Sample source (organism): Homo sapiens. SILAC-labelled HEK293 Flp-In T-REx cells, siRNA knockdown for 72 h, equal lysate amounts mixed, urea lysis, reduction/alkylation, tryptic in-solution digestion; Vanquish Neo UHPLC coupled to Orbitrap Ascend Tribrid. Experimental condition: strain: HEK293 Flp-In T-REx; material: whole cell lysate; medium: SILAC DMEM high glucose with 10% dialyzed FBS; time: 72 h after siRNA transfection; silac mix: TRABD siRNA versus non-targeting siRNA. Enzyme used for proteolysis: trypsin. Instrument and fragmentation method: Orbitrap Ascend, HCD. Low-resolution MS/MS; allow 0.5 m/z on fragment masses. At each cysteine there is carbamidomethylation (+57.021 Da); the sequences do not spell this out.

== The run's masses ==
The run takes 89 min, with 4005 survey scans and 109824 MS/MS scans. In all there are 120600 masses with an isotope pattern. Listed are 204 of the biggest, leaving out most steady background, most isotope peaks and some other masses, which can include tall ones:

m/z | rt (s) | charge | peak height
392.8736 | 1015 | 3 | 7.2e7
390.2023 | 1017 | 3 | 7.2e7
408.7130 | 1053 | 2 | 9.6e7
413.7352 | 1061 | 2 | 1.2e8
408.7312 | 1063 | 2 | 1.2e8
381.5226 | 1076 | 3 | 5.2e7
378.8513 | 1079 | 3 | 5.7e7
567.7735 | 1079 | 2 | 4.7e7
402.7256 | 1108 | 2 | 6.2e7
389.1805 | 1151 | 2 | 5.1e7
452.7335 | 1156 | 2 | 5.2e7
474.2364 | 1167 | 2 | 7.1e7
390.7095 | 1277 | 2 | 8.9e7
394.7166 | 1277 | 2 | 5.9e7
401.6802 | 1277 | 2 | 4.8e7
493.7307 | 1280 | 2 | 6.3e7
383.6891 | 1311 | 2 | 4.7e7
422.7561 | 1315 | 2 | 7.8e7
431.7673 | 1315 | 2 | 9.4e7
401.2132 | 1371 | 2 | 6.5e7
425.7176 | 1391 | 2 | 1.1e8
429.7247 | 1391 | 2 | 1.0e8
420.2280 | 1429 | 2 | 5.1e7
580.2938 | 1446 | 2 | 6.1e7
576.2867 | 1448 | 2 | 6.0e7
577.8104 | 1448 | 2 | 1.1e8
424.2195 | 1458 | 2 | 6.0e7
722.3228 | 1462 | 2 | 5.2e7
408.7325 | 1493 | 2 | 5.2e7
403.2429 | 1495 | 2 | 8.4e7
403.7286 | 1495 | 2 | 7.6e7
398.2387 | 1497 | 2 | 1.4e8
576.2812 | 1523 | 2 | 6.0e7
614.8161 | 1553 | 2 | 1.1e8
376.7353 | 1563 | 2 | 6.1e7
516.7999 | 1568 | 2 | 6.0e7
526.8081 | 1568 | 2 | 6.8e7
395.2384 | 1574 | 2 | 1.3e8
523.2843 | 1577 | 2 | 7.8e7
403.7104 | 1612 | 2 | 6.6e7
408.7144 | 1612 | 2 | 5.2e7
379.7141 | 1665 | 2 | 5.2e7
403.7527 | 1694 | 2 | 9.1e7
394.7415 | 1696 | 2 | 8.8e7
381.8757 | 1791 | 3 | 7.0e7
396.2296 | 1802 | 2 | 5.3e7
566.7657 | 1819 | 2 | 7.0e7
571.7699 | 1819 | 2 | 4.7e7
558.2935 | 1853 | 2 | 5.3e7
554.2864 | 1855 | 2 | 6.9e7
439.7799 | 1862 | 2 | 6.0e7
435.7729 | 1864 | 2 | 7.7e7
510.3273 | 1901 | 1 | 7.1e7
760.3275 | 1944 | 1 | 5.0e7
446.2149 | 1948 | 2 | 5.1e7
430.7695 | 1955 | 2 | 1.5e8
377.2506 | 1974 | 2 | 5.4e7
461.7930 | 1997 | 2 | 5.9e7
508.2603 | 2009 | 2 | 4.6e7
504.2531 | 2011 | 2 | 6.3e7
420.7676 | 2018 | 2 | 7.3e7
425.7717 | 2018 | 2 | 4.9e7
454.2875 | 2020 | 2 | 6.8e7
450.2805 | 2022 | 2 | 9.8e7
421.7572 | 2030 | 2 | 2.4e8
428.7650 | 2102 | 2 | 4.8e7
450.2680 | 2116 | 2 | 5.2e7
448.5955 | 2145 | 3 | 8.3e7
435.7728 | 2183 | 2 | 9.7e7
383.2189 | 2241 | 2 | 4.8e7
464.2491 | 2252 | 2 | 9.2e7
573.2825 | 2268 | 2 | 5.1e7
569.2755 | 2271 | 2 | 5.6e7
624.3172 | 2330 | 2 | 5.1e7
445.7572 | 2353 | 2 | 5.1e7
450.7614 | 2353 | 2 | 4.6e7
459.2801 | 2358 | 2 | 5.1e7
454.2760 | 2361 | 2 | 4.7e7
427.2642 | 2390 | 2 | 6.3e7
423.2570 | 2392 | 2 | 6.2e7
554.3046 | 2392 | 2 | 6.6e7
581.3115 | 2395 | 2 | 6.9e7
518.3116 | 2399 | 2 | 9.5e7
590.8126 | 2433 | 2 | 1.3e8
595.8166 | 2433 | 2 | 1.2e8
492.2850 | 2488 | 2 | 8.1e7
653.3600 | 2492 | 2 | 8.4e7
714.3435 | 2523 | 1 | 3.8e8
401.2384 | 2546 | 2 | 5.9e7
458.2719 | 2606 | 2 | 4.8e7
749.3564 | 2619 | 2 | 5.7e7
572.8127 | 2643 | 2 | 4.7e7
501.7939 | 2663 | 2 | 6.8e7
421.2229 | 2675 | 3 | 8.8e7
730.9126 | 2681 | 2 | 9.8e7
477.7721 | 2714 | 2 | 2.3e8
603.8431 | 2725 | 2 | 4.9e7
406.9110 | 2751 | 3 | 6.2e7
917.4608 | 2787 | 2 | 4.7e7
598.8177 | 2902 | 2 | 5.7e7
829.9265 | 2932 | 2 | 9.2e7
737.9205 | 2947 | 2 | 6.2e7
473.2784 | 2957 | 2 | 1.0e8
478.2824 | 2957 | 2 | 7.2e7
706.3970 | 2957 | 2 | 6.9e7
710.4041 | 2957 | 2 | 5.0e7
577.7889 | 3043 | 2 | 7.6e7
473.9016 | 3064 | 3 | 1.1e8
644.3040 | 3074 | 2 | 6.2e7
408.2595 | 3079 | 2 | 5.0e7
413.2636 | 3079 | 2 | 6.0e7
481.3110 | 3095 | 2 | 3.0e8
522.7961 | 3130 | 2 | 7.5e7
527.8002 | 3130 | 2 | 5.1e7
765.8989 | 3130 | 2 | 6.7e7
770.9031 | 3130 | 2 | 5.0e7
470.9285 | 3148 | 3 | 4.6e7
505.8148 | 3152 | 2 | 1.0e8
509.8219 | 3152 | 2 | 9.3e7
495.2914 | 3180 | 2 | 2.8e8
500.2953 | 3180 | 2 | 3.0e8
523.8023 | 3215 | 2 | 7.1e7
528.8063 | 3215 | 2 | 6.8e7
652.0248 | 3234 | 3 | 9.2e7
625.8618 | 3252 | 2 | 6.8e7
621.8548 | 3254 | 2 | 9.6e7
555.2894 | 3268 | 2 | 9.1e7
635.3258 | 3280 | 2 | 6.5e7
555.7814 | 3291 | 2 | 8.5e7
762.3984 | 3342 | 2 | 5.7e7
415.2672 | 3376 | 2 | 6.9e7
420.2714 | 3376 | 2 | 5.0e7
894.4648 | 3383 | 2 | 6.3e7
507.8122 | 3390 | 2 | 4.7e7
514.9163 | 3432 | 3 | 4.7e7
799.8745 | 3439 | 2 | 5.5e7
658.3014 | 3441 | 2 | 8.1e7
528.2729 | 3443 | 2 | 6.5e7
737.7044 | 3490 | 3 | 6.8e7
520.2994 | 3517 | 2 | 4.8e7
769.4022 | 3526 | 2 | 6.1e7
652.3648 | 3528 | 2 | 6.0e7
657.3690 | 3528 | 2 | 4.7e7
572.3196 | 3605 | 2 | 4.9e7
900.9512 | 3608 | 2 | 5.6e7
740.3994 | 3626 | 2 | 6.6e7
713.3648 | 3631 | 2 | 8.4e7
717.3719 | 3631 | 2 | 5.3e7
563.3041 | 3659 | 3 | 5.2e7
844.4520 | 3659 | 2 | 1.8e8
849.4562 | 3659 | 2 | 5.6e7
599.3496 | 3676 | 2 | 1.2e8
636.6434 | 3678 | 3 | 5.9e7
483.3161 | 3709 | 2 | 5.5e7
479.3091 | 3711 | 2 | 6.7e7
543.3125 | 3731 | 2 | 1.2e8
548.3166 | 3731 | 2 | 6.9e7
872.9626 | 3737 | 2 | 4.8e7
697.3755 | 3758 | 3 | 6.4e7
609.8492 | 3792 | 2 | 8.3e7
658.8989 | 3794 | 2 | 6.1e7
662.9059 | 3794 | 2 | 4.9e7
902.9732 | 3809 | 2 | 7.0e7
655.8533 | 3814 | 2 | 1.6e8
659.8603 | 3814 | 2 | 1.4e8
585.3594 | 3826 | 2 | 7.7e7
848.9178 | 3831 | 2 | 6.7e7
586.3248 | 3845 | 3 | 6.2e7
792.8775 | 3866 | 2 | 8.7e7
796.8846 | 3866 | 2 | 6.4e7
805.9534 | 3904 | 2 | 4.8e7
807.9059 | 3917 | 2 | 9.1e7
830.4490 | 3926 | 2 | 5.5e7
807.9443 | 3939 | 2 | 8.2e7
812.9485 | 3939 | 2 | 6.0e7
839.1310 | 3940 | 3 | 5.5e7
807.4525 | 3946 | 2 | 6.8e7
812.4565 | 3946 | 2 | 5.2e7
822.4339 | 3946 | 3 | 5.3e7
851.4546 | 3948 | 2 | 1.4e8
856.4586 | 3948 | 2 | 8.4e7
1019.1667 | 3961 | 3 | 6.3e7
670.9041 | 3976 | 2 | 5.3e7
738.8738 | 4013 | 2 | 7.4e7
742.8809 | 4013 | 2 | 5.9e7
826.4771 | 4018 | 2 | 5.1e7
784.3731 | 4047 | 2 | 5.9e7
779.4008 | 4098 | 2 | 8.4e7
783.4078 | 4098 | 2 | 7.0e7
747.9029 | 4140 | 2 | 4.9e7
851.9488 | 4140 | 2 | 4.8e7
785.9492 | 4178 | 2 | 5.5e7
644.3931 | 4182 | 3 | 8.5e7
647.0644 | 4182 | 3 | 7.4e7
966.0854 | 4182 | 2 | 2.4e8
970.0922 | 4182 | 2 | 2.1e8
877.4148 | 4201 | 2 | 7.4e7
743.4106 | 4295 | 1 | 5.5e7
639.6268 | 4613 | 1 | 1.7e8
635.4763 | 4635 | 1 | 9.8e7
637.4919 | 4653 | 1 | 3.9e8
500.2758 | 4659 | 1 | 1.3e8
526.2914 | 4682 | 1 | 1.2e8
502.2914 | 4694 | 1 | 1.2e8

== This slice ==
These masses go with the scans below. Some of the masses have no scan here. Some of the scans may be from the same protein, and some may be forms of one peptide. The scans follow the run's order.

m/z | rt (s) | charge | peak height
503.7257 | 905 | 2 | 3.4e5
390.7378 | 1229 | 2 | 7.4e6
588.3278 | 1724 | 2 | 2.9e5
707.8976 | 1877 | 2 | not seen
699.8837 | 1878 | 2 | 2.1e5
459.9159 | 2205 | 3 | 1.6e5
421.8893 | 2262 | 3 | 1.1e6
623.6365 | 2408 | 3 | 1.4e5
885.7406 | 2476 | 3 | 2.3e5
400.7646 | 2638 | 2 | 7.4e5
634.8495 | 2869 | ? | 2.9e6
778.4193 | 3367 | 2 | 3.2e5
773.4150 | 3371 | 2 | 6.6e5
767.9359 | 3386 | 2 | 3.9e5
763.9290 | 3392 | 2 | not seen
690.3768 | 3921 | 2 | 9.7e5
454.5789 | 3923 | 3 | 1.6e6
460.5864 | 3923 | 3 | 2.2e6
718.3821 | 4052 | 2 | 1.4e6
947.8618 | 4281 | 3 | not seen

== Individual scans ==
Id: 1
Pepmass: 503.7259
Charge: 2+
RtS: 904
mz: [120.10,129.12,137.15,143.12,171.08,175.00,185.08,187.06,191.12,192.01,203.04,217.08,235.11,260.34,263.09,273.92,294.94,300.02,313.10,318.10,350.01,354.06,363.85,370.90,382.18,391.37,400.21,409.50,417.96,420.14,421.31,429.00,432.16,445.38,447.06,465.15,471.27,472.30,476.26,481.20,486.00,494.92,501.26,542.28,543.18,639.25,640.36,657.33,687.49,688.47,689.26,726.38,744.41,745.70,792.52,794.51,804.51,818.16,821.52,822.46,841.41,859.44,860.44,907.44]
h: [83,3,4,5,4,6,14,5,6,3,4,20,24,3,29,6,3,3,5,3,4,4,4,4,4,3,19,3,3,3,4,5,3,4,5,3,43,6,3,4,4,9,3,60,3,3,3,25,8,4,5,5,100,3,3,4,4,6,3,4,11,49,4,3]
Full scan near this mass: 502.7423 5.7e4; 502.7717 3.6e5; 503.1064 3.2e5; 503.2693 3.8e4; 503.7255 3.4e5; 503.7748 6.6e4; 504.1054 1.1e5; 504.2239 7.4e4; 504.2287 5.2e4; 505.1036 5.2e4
Likeliest peptide: FDSDAASQR(+10.01)
How sure: confident
Close rivals: n/a
Source protein: HLA class I histocompatibility antigen, A alpha chain (HLA-A, P04439)
Peak labels:
y1 185.08
a2 235.11
b2 263.09
y2 313.10
y3-H2O 382.18
y3 400.21
b4-H2O 447.06
b4 465.15
y4 471.27
y4 isotope 472.30
p-H2O^2+ 494.92
y5 542.28
y5 isotope 543.18
y6-H2O 639.25
y6 657.33
y7-H2O 726.38
y7 744.41
b8 822.46
y8-H2O 841.41
y8 859.44
y8 isotope 860.44

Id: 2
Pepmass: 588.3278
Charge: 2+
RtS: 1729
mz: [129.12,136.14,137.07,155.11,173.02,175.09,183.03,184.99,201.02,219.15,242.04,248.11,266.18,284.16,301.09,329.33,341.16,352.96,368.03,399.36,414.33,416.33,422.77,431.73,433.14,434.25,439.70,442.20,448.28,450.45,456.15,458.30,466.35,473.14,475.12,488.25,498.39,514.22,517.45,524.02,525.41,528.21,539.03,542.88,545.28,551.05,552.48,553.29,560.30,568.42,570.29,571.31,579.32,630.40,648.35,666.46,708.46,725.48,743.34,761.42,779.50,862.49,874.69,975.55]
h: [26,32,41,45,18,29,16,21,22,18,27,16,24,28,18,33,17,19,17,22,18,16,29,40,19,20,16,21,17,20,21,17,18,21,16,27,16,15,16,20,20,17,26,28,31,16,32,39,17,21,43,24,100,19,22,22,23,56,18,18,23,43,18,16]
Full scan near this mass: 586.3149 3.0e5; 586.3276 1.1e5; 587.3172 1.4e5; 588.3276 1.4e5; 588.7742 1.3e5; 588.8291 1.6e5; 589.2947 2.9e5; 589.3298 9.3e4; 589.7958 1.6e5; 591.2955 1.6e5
Likeliest peptide: EAIHSQLLEK(+8.01)
How sure: confident
Close rivals: n/a
Source protein: Prefoldin subunit 1 (PFDN1, O60925)
Peak labels:
y1-H2O 137.07
y1 155.11
a2 173.02
b2-H2O 183.03
b2 201.02
y2-H2O 266.18
y2 284.16
y7^2+ 431.73
b4-H2O 433.14
y8^2+ 488.25
y9^2+ 524.02
p-H2O^2+ 579.32
b6-H2O 648.35
b6 666.46
y6 725.48
b7-H2O 761.42
b7 779.50
y7 862.49
y8 975.55

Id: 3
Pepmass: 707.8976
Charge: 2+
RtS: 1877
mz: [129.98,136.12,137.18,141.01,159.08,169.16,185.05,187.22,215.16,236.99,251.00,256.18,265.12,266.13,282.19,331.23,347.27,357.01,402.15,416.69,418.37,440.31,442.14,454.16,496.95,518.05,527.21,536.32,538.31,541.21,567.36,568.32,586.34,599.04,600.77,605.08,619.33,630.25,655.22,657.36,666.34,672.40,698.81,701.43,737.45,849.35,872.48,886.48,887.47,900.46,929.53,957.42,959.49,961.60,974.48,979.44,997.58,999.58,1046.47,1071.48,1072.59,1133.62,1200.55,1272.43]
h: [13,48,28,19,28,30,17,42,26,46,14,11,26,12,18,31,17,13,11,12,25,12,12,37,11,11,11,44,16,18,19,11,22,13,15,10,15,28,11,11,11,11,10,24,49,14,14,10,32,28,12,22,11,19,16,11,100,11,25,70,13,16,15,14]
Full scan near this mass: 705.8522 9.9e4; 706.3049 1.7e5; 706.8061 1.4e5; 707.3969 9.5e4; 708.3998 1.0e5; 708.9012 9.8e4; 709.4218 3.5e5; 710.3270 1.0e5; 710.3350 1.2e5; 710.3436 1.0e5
Likeliest peptide: APLK(+8.01)PYPVSPSDK(+8.01)
How sure: confident
Close rivals: n/a
Source protein: Isoleucine--tRNA ligase, cytoplasmic (IARS1, P41252)
Peak labels:
imm Y 136.12
b2 169.16
b3 282.19
b4 418.37
y4 454.16
y5 541.21
y10^2+ 567.36
y12^2+ 672.40
p-H2O^2+ 698.81
y7 737.45
y8 900.46
b9 961.60
y9 997.58
y10 1133.62

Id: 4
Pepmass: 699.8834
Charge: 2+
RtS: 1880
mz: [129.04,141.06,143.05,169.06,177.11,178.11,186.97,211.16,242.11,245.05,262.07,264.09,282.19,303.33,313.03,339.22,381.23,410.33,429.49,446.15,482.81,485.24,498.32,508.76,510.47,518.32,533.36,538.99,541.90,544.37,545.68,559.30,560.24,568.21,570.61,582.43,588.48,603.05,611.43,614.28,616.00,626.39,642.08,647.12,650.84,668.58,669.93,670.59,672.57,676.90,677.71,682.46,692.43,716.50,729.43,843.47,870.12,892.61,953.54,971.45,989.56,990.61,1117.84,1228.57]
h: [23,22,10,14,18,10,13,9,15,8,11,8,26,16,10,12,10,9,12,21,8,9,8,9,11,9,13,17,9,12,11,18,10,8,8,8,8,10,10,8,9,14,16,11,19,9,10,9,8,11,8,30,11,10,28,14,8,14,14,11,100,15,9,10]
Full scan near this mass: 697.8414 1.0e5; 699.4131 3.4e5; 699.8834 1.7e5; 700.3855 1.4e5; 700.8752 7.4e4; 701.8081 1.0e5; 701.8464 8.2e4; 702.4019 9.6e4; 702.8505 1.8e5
Compared with scan 3, the neutral mass is about 16.03 Da lighter. Shared peaks include that scan's b2 and b3. Moved by the same mass, divided by the ion's charge: scan 3's y10 to 1117.84, y10^2+ to 559.30.
Likeliest peptide: APLKPYPVSPSDK
How sure: confident
Close rivals: n/a
Source protein: Isoleucine--tRNA ligase, cytoplasmic (IARS1, P41252)
Peak labels:
y1-H2O 129.04
a2 141.06
b2 169.06
y2-NH3 245.05
y2 262.07
b3-H2O 264.09
b3 282.19
b4 410.33
y4 446.15
y5 533.36
y10^2+ 559.30
y11^2+ 616.00
b6 670.59
y7 729.43
y8 892.61
b9 953.54
y9 989.56
y9 isotope 990.61
y10 1117.84

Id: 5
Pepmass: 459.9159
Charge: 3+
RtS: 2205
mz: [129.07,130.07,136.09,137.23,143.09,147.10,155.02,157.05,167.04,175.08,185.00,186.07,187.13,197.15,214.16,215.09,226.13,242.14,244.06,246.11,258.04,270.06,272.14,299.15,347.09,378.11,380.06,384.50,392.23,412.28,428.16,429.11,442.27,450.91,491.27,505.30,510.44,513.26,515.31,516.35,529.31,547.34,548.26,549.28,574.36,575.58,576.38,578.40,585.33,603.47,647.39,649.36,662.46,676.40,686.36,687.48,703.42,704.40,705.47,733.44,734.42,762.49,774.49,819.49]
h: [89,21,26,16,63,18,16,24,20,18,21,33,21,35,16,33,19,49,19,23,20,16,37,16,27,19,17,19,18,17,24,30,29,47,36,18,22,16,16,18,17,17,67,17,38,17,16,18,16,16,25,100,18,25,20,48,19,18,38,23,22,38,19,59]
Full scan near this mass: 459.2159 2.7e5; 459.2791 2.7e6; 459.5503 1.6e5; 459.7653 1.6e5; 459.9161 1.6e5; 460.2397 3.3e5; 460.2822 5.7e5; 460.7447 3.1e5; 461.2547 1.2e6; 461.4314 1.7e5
Likeliest peptide: GLLLTGHEDGTVR(+10.01)
How sure: unlikely
Close rivals: n/a
Source protein: Lethal(2) giant larvae protein homolog 1 (LLGL1, Q15334), if the peptide is right
Peak labels:
a2 143.09
y1 185.00
y7^2+ 412.28
y4 442.27
y9^2+ 491.27
y10^2+ or b11^2+ 548.26
y6 686.36

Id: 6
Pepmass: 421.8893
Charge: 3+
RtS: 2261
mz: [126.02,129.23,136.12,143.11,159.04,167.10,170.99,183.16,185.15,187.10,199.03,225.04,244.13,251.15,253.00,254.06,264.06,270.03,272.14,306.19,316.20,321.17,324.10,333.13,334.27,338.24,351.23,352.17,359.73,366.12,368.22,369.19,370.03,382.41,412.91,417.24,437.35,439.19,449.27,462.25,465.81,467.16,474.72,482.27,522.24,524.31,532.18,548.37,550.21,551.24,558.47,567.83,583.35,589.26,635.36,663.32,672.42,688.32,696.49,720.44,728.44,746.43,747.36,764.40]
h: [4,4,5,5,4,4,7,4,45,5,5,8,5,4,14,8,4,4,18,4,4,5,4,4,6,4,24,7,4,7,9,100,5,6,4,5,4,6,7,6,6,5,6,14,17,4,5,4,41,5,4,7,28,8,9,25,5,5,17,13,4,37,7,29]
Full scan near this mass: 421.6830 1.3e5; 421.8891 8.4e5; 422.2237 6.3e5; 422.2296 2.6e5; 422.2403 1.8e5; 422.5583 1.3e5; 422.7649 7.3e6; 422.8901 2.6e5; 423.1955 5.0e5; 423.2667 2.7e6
Likeliest peptide: ESVDHLTIPSR(+10.01)
How sure: confident
Close rivals: n/a
Source protein: Isoleucine--tRNA ligase, cytoplasmic (IARS1, P41252)
Peak labels:
y1-H2O 167.10
y1 185.15
b2-H2O 199.03
y2 272.14
b3 316.20
y3-H2O 351.23
y3 369.19
y3 isotope 370.03
y7^2+ 417.24
y8^2+ 474.72
y4 482.27
y9^2+ 524.31
b5-H2O 550.21
b5-H2O isotope 551.24
y10^2+ 567.83
y5 583.35
b6-H2O 663.32
y6 696.49
b7-H2O 764.40

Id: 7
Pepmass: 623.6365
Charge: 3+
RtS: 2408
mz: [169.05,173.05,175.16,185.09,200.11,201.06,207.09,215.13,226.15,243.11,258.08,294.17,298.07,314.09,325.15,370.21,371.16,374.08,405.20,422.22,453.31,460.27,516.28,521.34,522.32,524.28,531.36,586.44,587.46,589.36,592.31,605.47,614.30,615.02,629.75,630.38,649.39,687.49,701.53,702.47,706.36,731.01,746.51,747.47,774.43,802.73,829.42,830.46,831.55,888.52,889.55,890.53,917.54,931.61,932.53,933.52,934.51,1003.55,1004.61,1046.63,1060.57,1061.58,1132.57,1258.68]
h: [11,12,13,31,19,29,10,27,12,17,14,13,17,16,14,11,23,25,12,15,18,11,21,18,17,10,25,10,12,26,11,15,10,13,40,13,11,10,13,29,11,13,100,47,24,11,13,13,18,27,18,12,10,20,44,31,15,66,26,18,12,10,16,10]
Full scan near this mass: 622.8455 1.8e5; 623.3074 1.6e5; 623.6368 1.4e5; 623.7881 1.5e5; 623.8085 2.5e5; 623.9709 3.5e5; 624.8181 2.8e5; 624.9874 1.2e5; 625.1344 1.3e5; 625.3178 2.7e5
Likeliest peptide: SSFSSDPDESEGIPLK(+8.01)R(+10.01)
How sure: confident
Close rivals: n/a
Source protein: Isoform Short of Proliferation marker protein Ki-67 (MKI67, P46013-2)
Peak labels:
b2 175.16
y1 185.09
a3 294.17
y9^2+ 524.28
y4 531.36
y11^2+ 629.75
y12^2+ 687.49
y6 701.53
y13^2+ 731.01
y14^2+ 774.43
y7 830.46
y8 917.54
y9 1046.63
y11 1258.68

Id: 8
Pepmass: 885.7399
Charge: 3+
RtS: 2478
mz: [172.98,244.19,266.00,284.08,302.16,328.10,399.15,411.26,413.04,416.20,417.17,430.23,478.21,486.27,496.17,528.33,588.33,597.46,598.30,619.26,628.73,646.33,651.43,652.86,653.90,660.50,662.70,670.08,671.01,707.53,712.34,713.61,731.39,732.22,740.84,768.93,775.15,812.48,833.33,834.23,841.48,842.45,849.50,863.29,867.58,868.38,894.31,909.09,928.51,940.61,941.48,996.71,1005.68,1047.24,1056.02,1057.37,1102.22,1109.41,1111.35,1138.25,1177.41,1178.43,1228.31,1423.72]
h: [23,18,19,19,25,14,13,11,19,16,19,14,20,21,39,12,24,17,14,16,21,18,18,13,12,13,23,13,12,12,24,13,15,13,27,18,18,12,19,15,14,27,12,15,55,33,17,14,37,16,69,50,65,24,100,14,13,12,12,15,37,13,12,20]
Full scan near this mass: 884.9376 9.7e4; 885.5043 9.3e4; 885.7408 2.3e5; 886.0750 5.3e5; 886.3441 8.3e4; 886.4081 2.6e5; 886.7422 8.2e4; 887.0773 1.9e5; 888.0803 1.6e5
Likeliest peptide: DGEDQTQDTELVETR(+10.01)PAGDGTFQK(+8.01)
How sure: confident
Close rivals: n/a
Source protein: HLA class I histocompatibility antigen, A alpha chain (HLA-A, P04439) (or a close relative)
Peak labels:
b2 172.98
b3-H2O 284.08
b3 302.16
b4-H2O 399.15
y8^2+ 416.20
b4 417.17
y3 430.23
y5 588.33
b6 646.33
y13^2+ 712.34
y14^2+ 768.93
y15^2+ 833.33
y9 928.51
y17^2+ 941.48
y18-H2O^2+ 996.71
y18^2+ 1005.68
y19-H2O^2+ 1047.24
y19^2+ 1056.02
y21^2+ 1177.41
y13 1423.72

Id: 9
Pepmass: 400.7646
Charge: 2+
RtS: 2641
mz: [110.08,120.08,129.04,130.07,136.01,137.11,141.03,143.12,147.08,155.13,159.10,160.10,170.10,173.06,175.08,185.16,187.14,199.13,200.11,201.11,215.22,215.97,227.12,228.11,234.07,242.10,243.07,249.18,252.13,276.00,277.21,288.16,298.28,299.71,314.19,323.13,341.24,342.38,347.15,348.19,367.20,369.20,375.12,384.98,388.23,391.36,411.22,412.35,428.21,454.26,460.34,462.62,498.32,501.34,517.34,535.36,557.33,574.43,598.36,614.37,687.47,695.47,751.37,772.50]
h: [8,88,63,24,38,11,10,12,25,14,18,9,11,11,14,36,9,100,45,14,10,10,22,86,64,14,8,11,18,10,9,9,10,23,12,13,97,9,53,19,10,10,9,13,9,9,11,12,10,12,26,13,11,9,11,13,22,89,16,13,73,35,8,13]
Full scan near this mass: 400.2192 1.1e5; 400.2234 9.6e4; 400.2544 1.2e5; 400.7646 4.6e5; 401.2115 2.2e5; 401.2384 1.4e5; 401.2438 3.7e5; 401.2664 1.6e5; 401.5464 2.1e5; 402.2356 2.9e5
Likeliest peptide: LLNLISK
How sure: probable
Close rivals: n/a
Source protein: Phorbol-12-myristate-13-acetate-induced protein 1 (PMAIP1, Q13794)
Peak labels:
y1-H2O 129.04
y1 147.08
a2 199.13
b2 227.12
y2 234.07
b3-H2O 323.13
b3 341.24
y3 347.15
b4 454.26
y4 460.34
y5-NH3 557.33
y5 574.43
y6 687.47

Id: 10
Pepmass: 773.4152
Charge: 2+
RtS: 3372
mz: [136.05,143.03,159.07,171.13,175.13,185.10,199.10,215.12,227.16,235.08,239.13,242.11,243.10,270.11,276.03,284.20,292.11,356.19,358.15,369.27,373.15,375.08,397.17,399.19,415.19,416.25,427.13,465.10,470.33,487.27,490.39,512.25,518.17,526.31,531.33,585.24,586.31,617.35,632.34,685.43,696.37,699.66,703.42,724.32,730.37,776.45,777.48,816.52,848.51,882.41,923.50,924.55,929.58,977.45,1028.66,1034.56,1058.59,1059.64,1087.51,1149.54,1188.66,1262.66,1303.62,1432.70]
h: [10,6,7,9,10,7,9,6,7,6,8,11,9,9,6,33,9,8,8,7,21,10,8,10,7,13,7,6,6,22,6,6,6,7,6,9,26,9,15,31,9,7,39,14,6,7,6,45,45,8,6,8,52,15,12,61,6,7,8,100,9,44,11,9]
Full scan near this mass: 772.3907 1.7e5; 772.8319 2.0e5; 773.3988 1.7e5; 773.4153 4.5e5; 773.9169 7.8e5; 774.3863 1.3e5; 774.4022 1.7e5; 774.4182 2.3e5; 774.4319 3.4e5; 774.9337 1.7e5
Likeliest peptide: IGIIDGEYVVNPTR
How sure: confident
Close rivals: n/a
Source protein: Polyribonucleotide nucleotidyltransferase 1, mitochondrial (PNPT1, Q8TCS8)
Peak labels:
imm Y 136.05
a2 143.03
b2 171.13
y1 175.13
y2 276.03
b3 284.20
y3-NH3 356.19
a4 369.27
y3 373.15
b4 397.17
y4-NH3 470.33
y4 487.27
b5 512.25
y5 586.31
y6 685.43
y7 848.51
y8 977.45
y9 1034.56
b10 1059.64
y10 1149.54
y11 1262.66
y13 1432.70

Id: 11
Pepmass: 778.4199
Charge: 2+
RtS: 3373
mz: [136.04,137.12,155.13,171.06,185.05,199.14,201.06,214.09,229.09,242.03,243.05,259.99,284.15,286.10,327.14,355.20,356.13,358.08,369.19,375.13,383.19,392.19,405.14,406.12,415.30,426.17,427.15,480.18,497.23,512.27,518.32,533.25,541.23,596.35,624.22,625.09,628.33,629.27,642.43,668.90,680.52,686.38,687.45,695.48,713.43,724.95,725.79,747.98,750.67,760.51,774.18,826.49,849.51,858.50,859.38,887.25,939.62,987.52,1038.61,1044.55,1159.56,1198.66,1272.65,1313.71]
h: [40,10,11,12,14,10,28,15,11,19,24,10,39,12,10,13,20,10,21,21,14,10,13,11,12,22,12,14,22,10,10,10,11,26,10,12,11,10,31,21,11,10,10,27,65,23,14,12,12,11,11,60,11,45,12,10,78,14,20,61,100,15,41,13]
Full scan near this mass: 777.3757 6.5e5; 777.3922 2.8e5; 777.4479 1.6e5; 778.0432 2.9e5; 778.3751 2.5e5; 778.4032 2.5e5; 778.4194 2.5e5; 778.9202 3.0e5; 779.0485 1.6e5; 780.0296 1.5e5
Relative to scan 10, this peptide measures about 10.01 Da heavier. Shared peaks include scan 10's b2, b3 and b5. Shifted by that mass: scan 10's y1 to 185.05, y2 to 286.10, y3 to 383.19, y4 to 497.23, y5 to 596.35.
Likeliest peptide: IGIIDGEYVVNPTR(+10.01)
How sure: confident
Close rivals: n/a
Source protein: Polyribonucleotide nucleotidyltransferase 1, mitochondrial (PNPT1, Q8TCS8)
Peak labels:
imm Y 136.04
b2 171.06
y1 185.05
b3 284.15
y2 286.10
y3 383.19
y4 497.23
b5 512.27
y5 596.35
y6 695.48
y7 858.50
y7 isotope 859.38
y8 987.52
y9 1044.55
y10 1159.56
y11 1272.65

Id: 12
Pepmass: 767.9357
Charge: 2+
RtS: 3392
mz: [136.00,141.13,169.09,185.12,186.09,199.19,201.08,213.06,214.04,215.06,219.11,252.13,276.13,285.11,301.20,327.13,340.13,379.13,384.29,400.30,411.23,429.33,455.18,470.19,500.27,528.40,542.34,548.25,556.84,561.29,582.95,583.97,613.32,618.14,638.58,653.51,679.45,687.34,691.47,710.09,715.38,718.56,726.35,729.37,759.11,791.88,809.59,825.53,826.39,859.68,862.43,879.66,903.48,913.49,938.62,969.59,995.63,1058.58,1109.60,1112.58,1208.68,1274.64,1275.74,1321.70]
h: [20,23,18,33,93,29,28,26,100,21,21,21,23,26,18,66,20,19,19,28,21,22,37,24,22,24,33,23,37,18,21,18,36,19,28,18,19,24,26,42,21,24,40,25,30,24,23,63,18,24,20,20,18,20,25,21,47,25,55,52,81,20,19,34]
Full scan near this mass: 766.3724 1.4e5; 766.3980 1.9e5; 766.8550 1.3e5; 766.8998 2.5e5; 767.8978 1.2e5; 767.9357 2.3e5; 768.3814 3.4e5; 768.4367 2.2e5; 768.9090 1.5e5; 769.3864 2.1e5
Likeliest peptide: NVIVNGLVLASDGQK(+8.01)
How sure: confident
Close rivals: n/a
Source protein: Isoleucine--tRNA ligase, cytoplasmic (IARS1, P41252)
Peak labels:
a2 186.09
b2 214.04
b3 327.13
y3 340.13
y4 455.18
y5 542.34
y6 613.32
y7 726.35
p-H2O^2+ 759.11
b8 809.59
y8 825.53
y8 isotope 826.39
y9 938.62
y10 995.63
y11 1109.60
y12 1208.68
y13 1321.70

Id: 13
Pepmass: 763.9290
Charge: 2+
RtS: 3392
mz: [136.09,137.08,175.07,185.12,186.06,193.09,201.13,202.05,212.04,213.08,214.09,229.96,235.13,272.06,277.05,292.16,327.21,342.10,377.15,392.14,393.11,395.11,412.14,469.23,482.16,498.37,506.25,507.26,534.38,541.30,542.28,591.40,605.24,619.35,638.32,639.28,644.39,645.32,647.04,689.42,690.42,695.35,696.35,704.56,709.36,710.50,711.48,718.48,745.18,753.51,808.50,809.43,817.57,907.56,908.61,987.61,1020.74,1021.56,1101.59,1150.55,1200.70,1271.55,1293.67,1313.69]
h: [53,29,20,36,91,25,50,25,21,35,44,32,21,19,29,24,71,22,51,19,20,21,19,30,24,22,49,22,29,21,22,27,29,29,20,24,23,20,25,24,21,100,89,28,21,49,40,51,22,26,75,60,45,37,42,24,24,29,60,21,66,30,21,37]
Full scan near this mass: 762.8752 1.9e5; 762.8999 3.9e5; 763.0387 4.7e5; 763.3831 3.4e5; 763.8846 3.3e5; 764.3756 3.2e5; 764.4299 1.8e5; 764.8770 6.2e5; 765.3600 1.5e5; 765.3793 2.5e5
Against scan 12, this peptide measures about 8.01 Da lighter. The peaks in common include scan 12's b2 and b3. Shifted by that mass: scan 12's y5 to 534.38, y6 to 605.24, y7 to 718.48, y8 to 817.57, y10 to 987.61.
Likeliest peptide: NVIVNGLVLASDGQK
How sure: confident
Close rivals: n/a
Source protein: Isoleucine--tRNA ligase, cytoplasmic (IARS1, P41252)
Peak labels:
a2 186.06
b2 214.09
b3 327.21
y5 534.38
y6 605.24
b7 710.50
y7 718.48
y8 817.57
y10 987.61
y11 1101.59
y12 1200.70
y13 1313.69

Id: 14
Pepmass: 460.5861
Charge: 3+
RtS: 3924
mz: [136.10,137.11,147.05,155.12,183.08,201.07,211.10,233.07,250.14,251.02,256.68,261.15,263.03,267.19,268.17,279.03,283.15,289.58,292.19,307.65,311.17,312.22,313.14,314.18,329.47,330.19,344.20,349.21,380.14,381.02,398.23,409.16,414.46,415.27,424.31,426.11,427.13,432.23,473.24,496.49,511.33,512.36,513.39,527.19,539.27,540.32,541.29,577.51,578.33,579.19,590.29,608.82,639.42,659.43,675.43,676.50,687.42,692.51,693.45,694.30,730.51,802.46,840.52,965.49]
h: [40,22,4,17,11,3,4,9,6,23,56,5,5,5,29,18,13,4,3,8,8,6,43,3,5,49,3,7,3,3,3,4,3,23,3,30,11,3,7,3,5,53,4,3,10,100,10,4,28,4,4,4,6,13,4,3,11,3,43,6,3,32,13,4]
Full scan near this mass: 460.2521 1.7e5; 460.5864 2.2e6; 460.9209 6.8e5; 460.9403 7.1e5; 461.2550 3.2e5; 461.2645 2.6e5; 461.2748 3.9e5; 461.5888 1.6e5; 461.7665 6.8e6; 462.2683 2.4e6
Likeliest peptide: YR(+10.01)PLFDYFLK(+8.01)
How sure: confident
Close rivals: n/a
Source protein: Isoleucine--tRNA ligase, cytoplasmic (IARS1, P41252)
Peak labels:
imm Y 136.10
y1 155.12
y2 268.17
b2-NH3 313.14
b2 330.19
b5^2+ 344.20
y3-NH3 398.23
y3 415.27
a4 512.36
b4 540.32
b4 isotope 541.29
y4 578.33
y4 isotope 579.19
y9^2+ 608.82
a5 659.43
b5 687.42
y5 693.45
y5 isotope 694.30
b6 802.46
y6 840.52
b7 965.49

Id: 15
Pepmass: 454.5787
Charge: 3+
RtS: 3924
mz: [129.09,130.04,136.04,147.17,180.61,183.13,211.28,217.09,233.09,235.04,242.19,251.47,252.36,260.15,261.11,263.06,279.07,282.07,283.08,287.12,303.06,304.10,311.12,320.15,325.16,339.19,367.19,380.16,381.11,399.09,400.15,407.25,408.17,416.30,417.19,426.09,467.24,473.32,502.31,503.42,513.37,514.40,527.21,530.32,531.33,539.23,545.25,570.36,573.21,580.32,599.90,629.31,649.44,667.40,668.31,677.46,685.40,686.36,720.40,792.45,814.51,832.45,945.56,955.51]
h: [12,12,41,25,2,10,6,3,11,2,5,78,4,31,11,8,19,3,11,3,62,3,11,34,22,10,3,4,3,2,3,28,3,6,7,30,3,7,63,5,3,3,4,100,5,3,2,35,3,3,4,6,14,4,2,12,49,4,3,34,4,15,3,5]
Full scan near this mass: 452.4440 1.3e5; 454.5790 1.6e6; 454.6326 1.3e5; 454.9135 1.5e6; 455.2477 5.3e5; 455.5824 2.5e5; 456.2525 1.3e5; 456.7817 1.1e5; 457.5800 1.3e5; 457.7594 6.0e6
Likeliest peptide: YRPLFDYFLK
How sure: confident
Close rivals: n/a
Source protein: Isoleucine--tRNA ligase, cytoplasmic (IARS1, P41252)
Peak labels:
y1-H2O 129.09
y1-NH3 130.04
imm Y 136.04
y1 147.17
y2-H2O 242.19
y2 260.15
b2 320.15
b5^2+ 339.19
y3 407.25
y3 isotope 408.17
b3 417.19
y7^2+ 473.32
a4 502.31
b4 530.32
b4 isotope 531.33
y4 570.36
a5 649.44
y5-H2O 667.40
b5 677.46
y5 685.40
y5 isotope 686.36
b6 792.45
y6 832.45
y7 945.56
b7 955.51

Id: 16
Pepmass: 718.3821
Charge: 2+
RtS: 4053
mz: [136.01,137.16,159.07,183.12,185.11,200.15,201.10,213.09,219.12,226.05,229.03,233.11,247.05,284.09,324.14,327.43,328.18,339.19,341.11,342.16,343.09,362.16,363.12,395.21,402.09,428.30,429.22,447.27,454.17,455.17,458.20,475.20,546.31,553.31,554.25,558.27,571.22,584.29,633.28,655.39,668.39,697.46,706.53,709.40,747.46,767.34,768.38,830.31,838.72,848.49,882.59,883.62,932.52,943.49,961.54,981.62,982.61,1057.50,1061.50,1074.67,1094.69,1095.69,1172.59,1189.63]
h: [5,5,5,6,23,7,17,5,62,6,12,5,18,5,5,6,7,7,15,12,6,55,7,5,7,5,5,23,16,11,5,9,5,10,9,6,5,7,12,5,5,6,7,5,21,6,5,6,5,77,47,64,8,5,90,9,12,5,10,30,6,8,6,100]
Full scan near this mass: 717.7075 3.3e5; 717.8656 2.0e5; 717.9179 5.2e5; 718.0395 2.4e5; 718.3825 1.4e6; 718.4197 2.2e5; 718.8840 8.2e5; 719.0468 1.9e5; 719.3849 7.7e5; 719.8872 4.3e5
Likeliest peptide: FVDILTNWYVR(+10.01)
How sure: confident
Close rivals: n/a
Source protein: Isoleucine--tRNA ligase, cytoplasmic (IARS1, P41252)
Peak labels:
imm Y 136.01
imm W 159.07
y1 185.11
a2 219.12
b2-H2O 229.03
b2 247.05
y2 284.09
b3 362.16
b3 isotope 363.12
y3-H2O 429.22
y3 447.27
b4 475.20
y4 633.28
p-H2O^2+ 709.40
y5 747.46
y6-H2O 830.31
y6 848.49
y7-H2O 943.49
y7 961.54
y8-NH3 1057.50
y8 1074.67
y9-NH3 1172.59
y9 1189.63

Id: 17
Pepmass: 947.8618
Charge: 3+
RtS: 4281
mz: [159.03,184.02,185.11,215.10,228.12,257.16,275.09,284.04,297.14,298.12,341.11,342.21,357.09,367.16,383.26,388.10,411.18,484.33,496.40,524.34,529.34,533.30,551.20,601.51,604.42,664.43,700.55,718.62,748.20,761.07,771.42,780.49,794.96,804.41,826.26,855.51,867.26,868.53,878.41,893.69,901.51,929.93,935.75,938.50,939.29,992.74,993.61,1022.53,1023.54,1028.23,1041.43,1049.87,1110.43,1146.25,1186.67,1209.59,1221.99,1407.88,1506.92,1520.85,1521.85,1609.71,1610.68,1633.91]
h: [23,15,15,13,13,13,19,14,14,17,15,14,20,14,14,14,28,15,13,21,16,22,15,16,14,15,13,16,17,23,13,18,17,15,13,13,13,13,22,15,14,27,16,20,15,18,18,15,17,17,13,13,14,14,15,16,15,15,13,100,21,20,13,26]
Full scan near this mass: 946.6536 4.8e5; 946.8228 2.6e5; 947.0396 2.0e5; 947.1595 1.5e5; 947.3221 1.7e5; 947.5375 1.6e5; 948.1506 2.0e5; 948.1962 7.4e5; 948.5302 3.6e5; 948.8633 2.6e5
Likeliest peptide: VQELGLSAPLTVLPTITCGHTIEILR(+10.01)
How sure: probable
Close rivals: n/a
Source protein: Cystathionine beta-synthase (CBS, P35520)
Peak labels:
y1 185.11
b2 228.12
y2 298.12
b3 357.09
y3 411.18
y13^2+ 761.07
y15^2+ or b17^2+ 867.26
b9-NH3 878.41
b18-H2O^2+ 938.50
y18^2+ 1022.53
y22^2+ 1186.67
y10 1209.59
y13 1520.85
y13 isotope 1521.85
y14 1633.91

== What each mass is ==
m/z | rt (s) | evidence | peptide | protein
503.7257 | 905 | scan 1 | FDSDAASQR(+10.01) | HLA-A
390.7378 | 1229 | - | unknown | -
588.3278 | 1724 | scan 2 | EAIHSQLLEK(+8.01) | PFDN1
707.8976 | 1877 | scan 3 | APLK(+8.01)PYPVSPSDK(+8.01) | IARS1
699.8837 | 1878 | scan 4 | APLKPYPVSPSDK | IARS1
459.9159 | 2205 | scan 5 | GLLLTGHEDGTVR(+10.01) (only a guess) | LLGL1, if the peptide is right
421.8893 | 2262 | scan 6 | ESVDHLTIPSR(+10.01) | IARS1
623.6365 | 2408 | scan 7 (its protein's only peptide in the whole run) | SSFSSDPDESEGIPLK(+8.01)R(+10.01) | MKI67 (rests on one peptide)
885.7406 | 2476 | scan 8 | DGEDQTQDTELVETR(+10.01)PAGDGTFQK(+8.01) | HLA-A (or a close relative)
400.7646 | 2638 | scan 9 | LLNLISK | PMAIP1
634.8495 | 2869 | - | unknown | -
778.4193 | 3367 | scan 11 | IGIIDGEYVVNPTR(+10.01) | PNPT1
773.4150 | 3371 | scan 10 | IGIIDGEYVVNPTR | PNPT1
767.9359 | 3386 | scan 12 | NVIVNGLVLASDGQK(+8.01) | IARS1
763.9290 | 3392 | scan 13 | NVIVNGLVLASDGQK | IARS1
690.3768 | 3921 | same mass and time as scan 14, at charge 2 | YR(+10.01)PLFDYFLK(+8.01) | IARS1
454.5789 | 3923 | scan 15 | YRPLFDYFLK | IARS1
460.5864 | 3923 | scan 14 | YR(+10.01)PLFDYFLK(+8.01) | IARS1
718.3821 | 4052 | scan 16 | FVDILTNWYVR(+10.01) | IARS1
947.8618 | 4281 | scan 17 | VQELGLSAPLTVLPTITCGHTIEILR(+10.01) | CBS

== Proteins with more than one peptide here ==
- Scans 1 and 8: 2 peptides of HLA class I histocompatibility antigen, A alpha chain (HLA-A, P04439). These scans cover residues 60-68 and 244-267 of its 365 residues. 1 of the peptides could also come from a close relative.
- Scans 3, 4, 6, 12, 13, 14, 15 and 16: 5 peptides of Isoleucine--tRNA ligase, cytoplasmic (IARS1, P41252). These scans cover residues 289-298, 501-511, 586-600, 726-736 and 1039-1051 of its 1262 residues.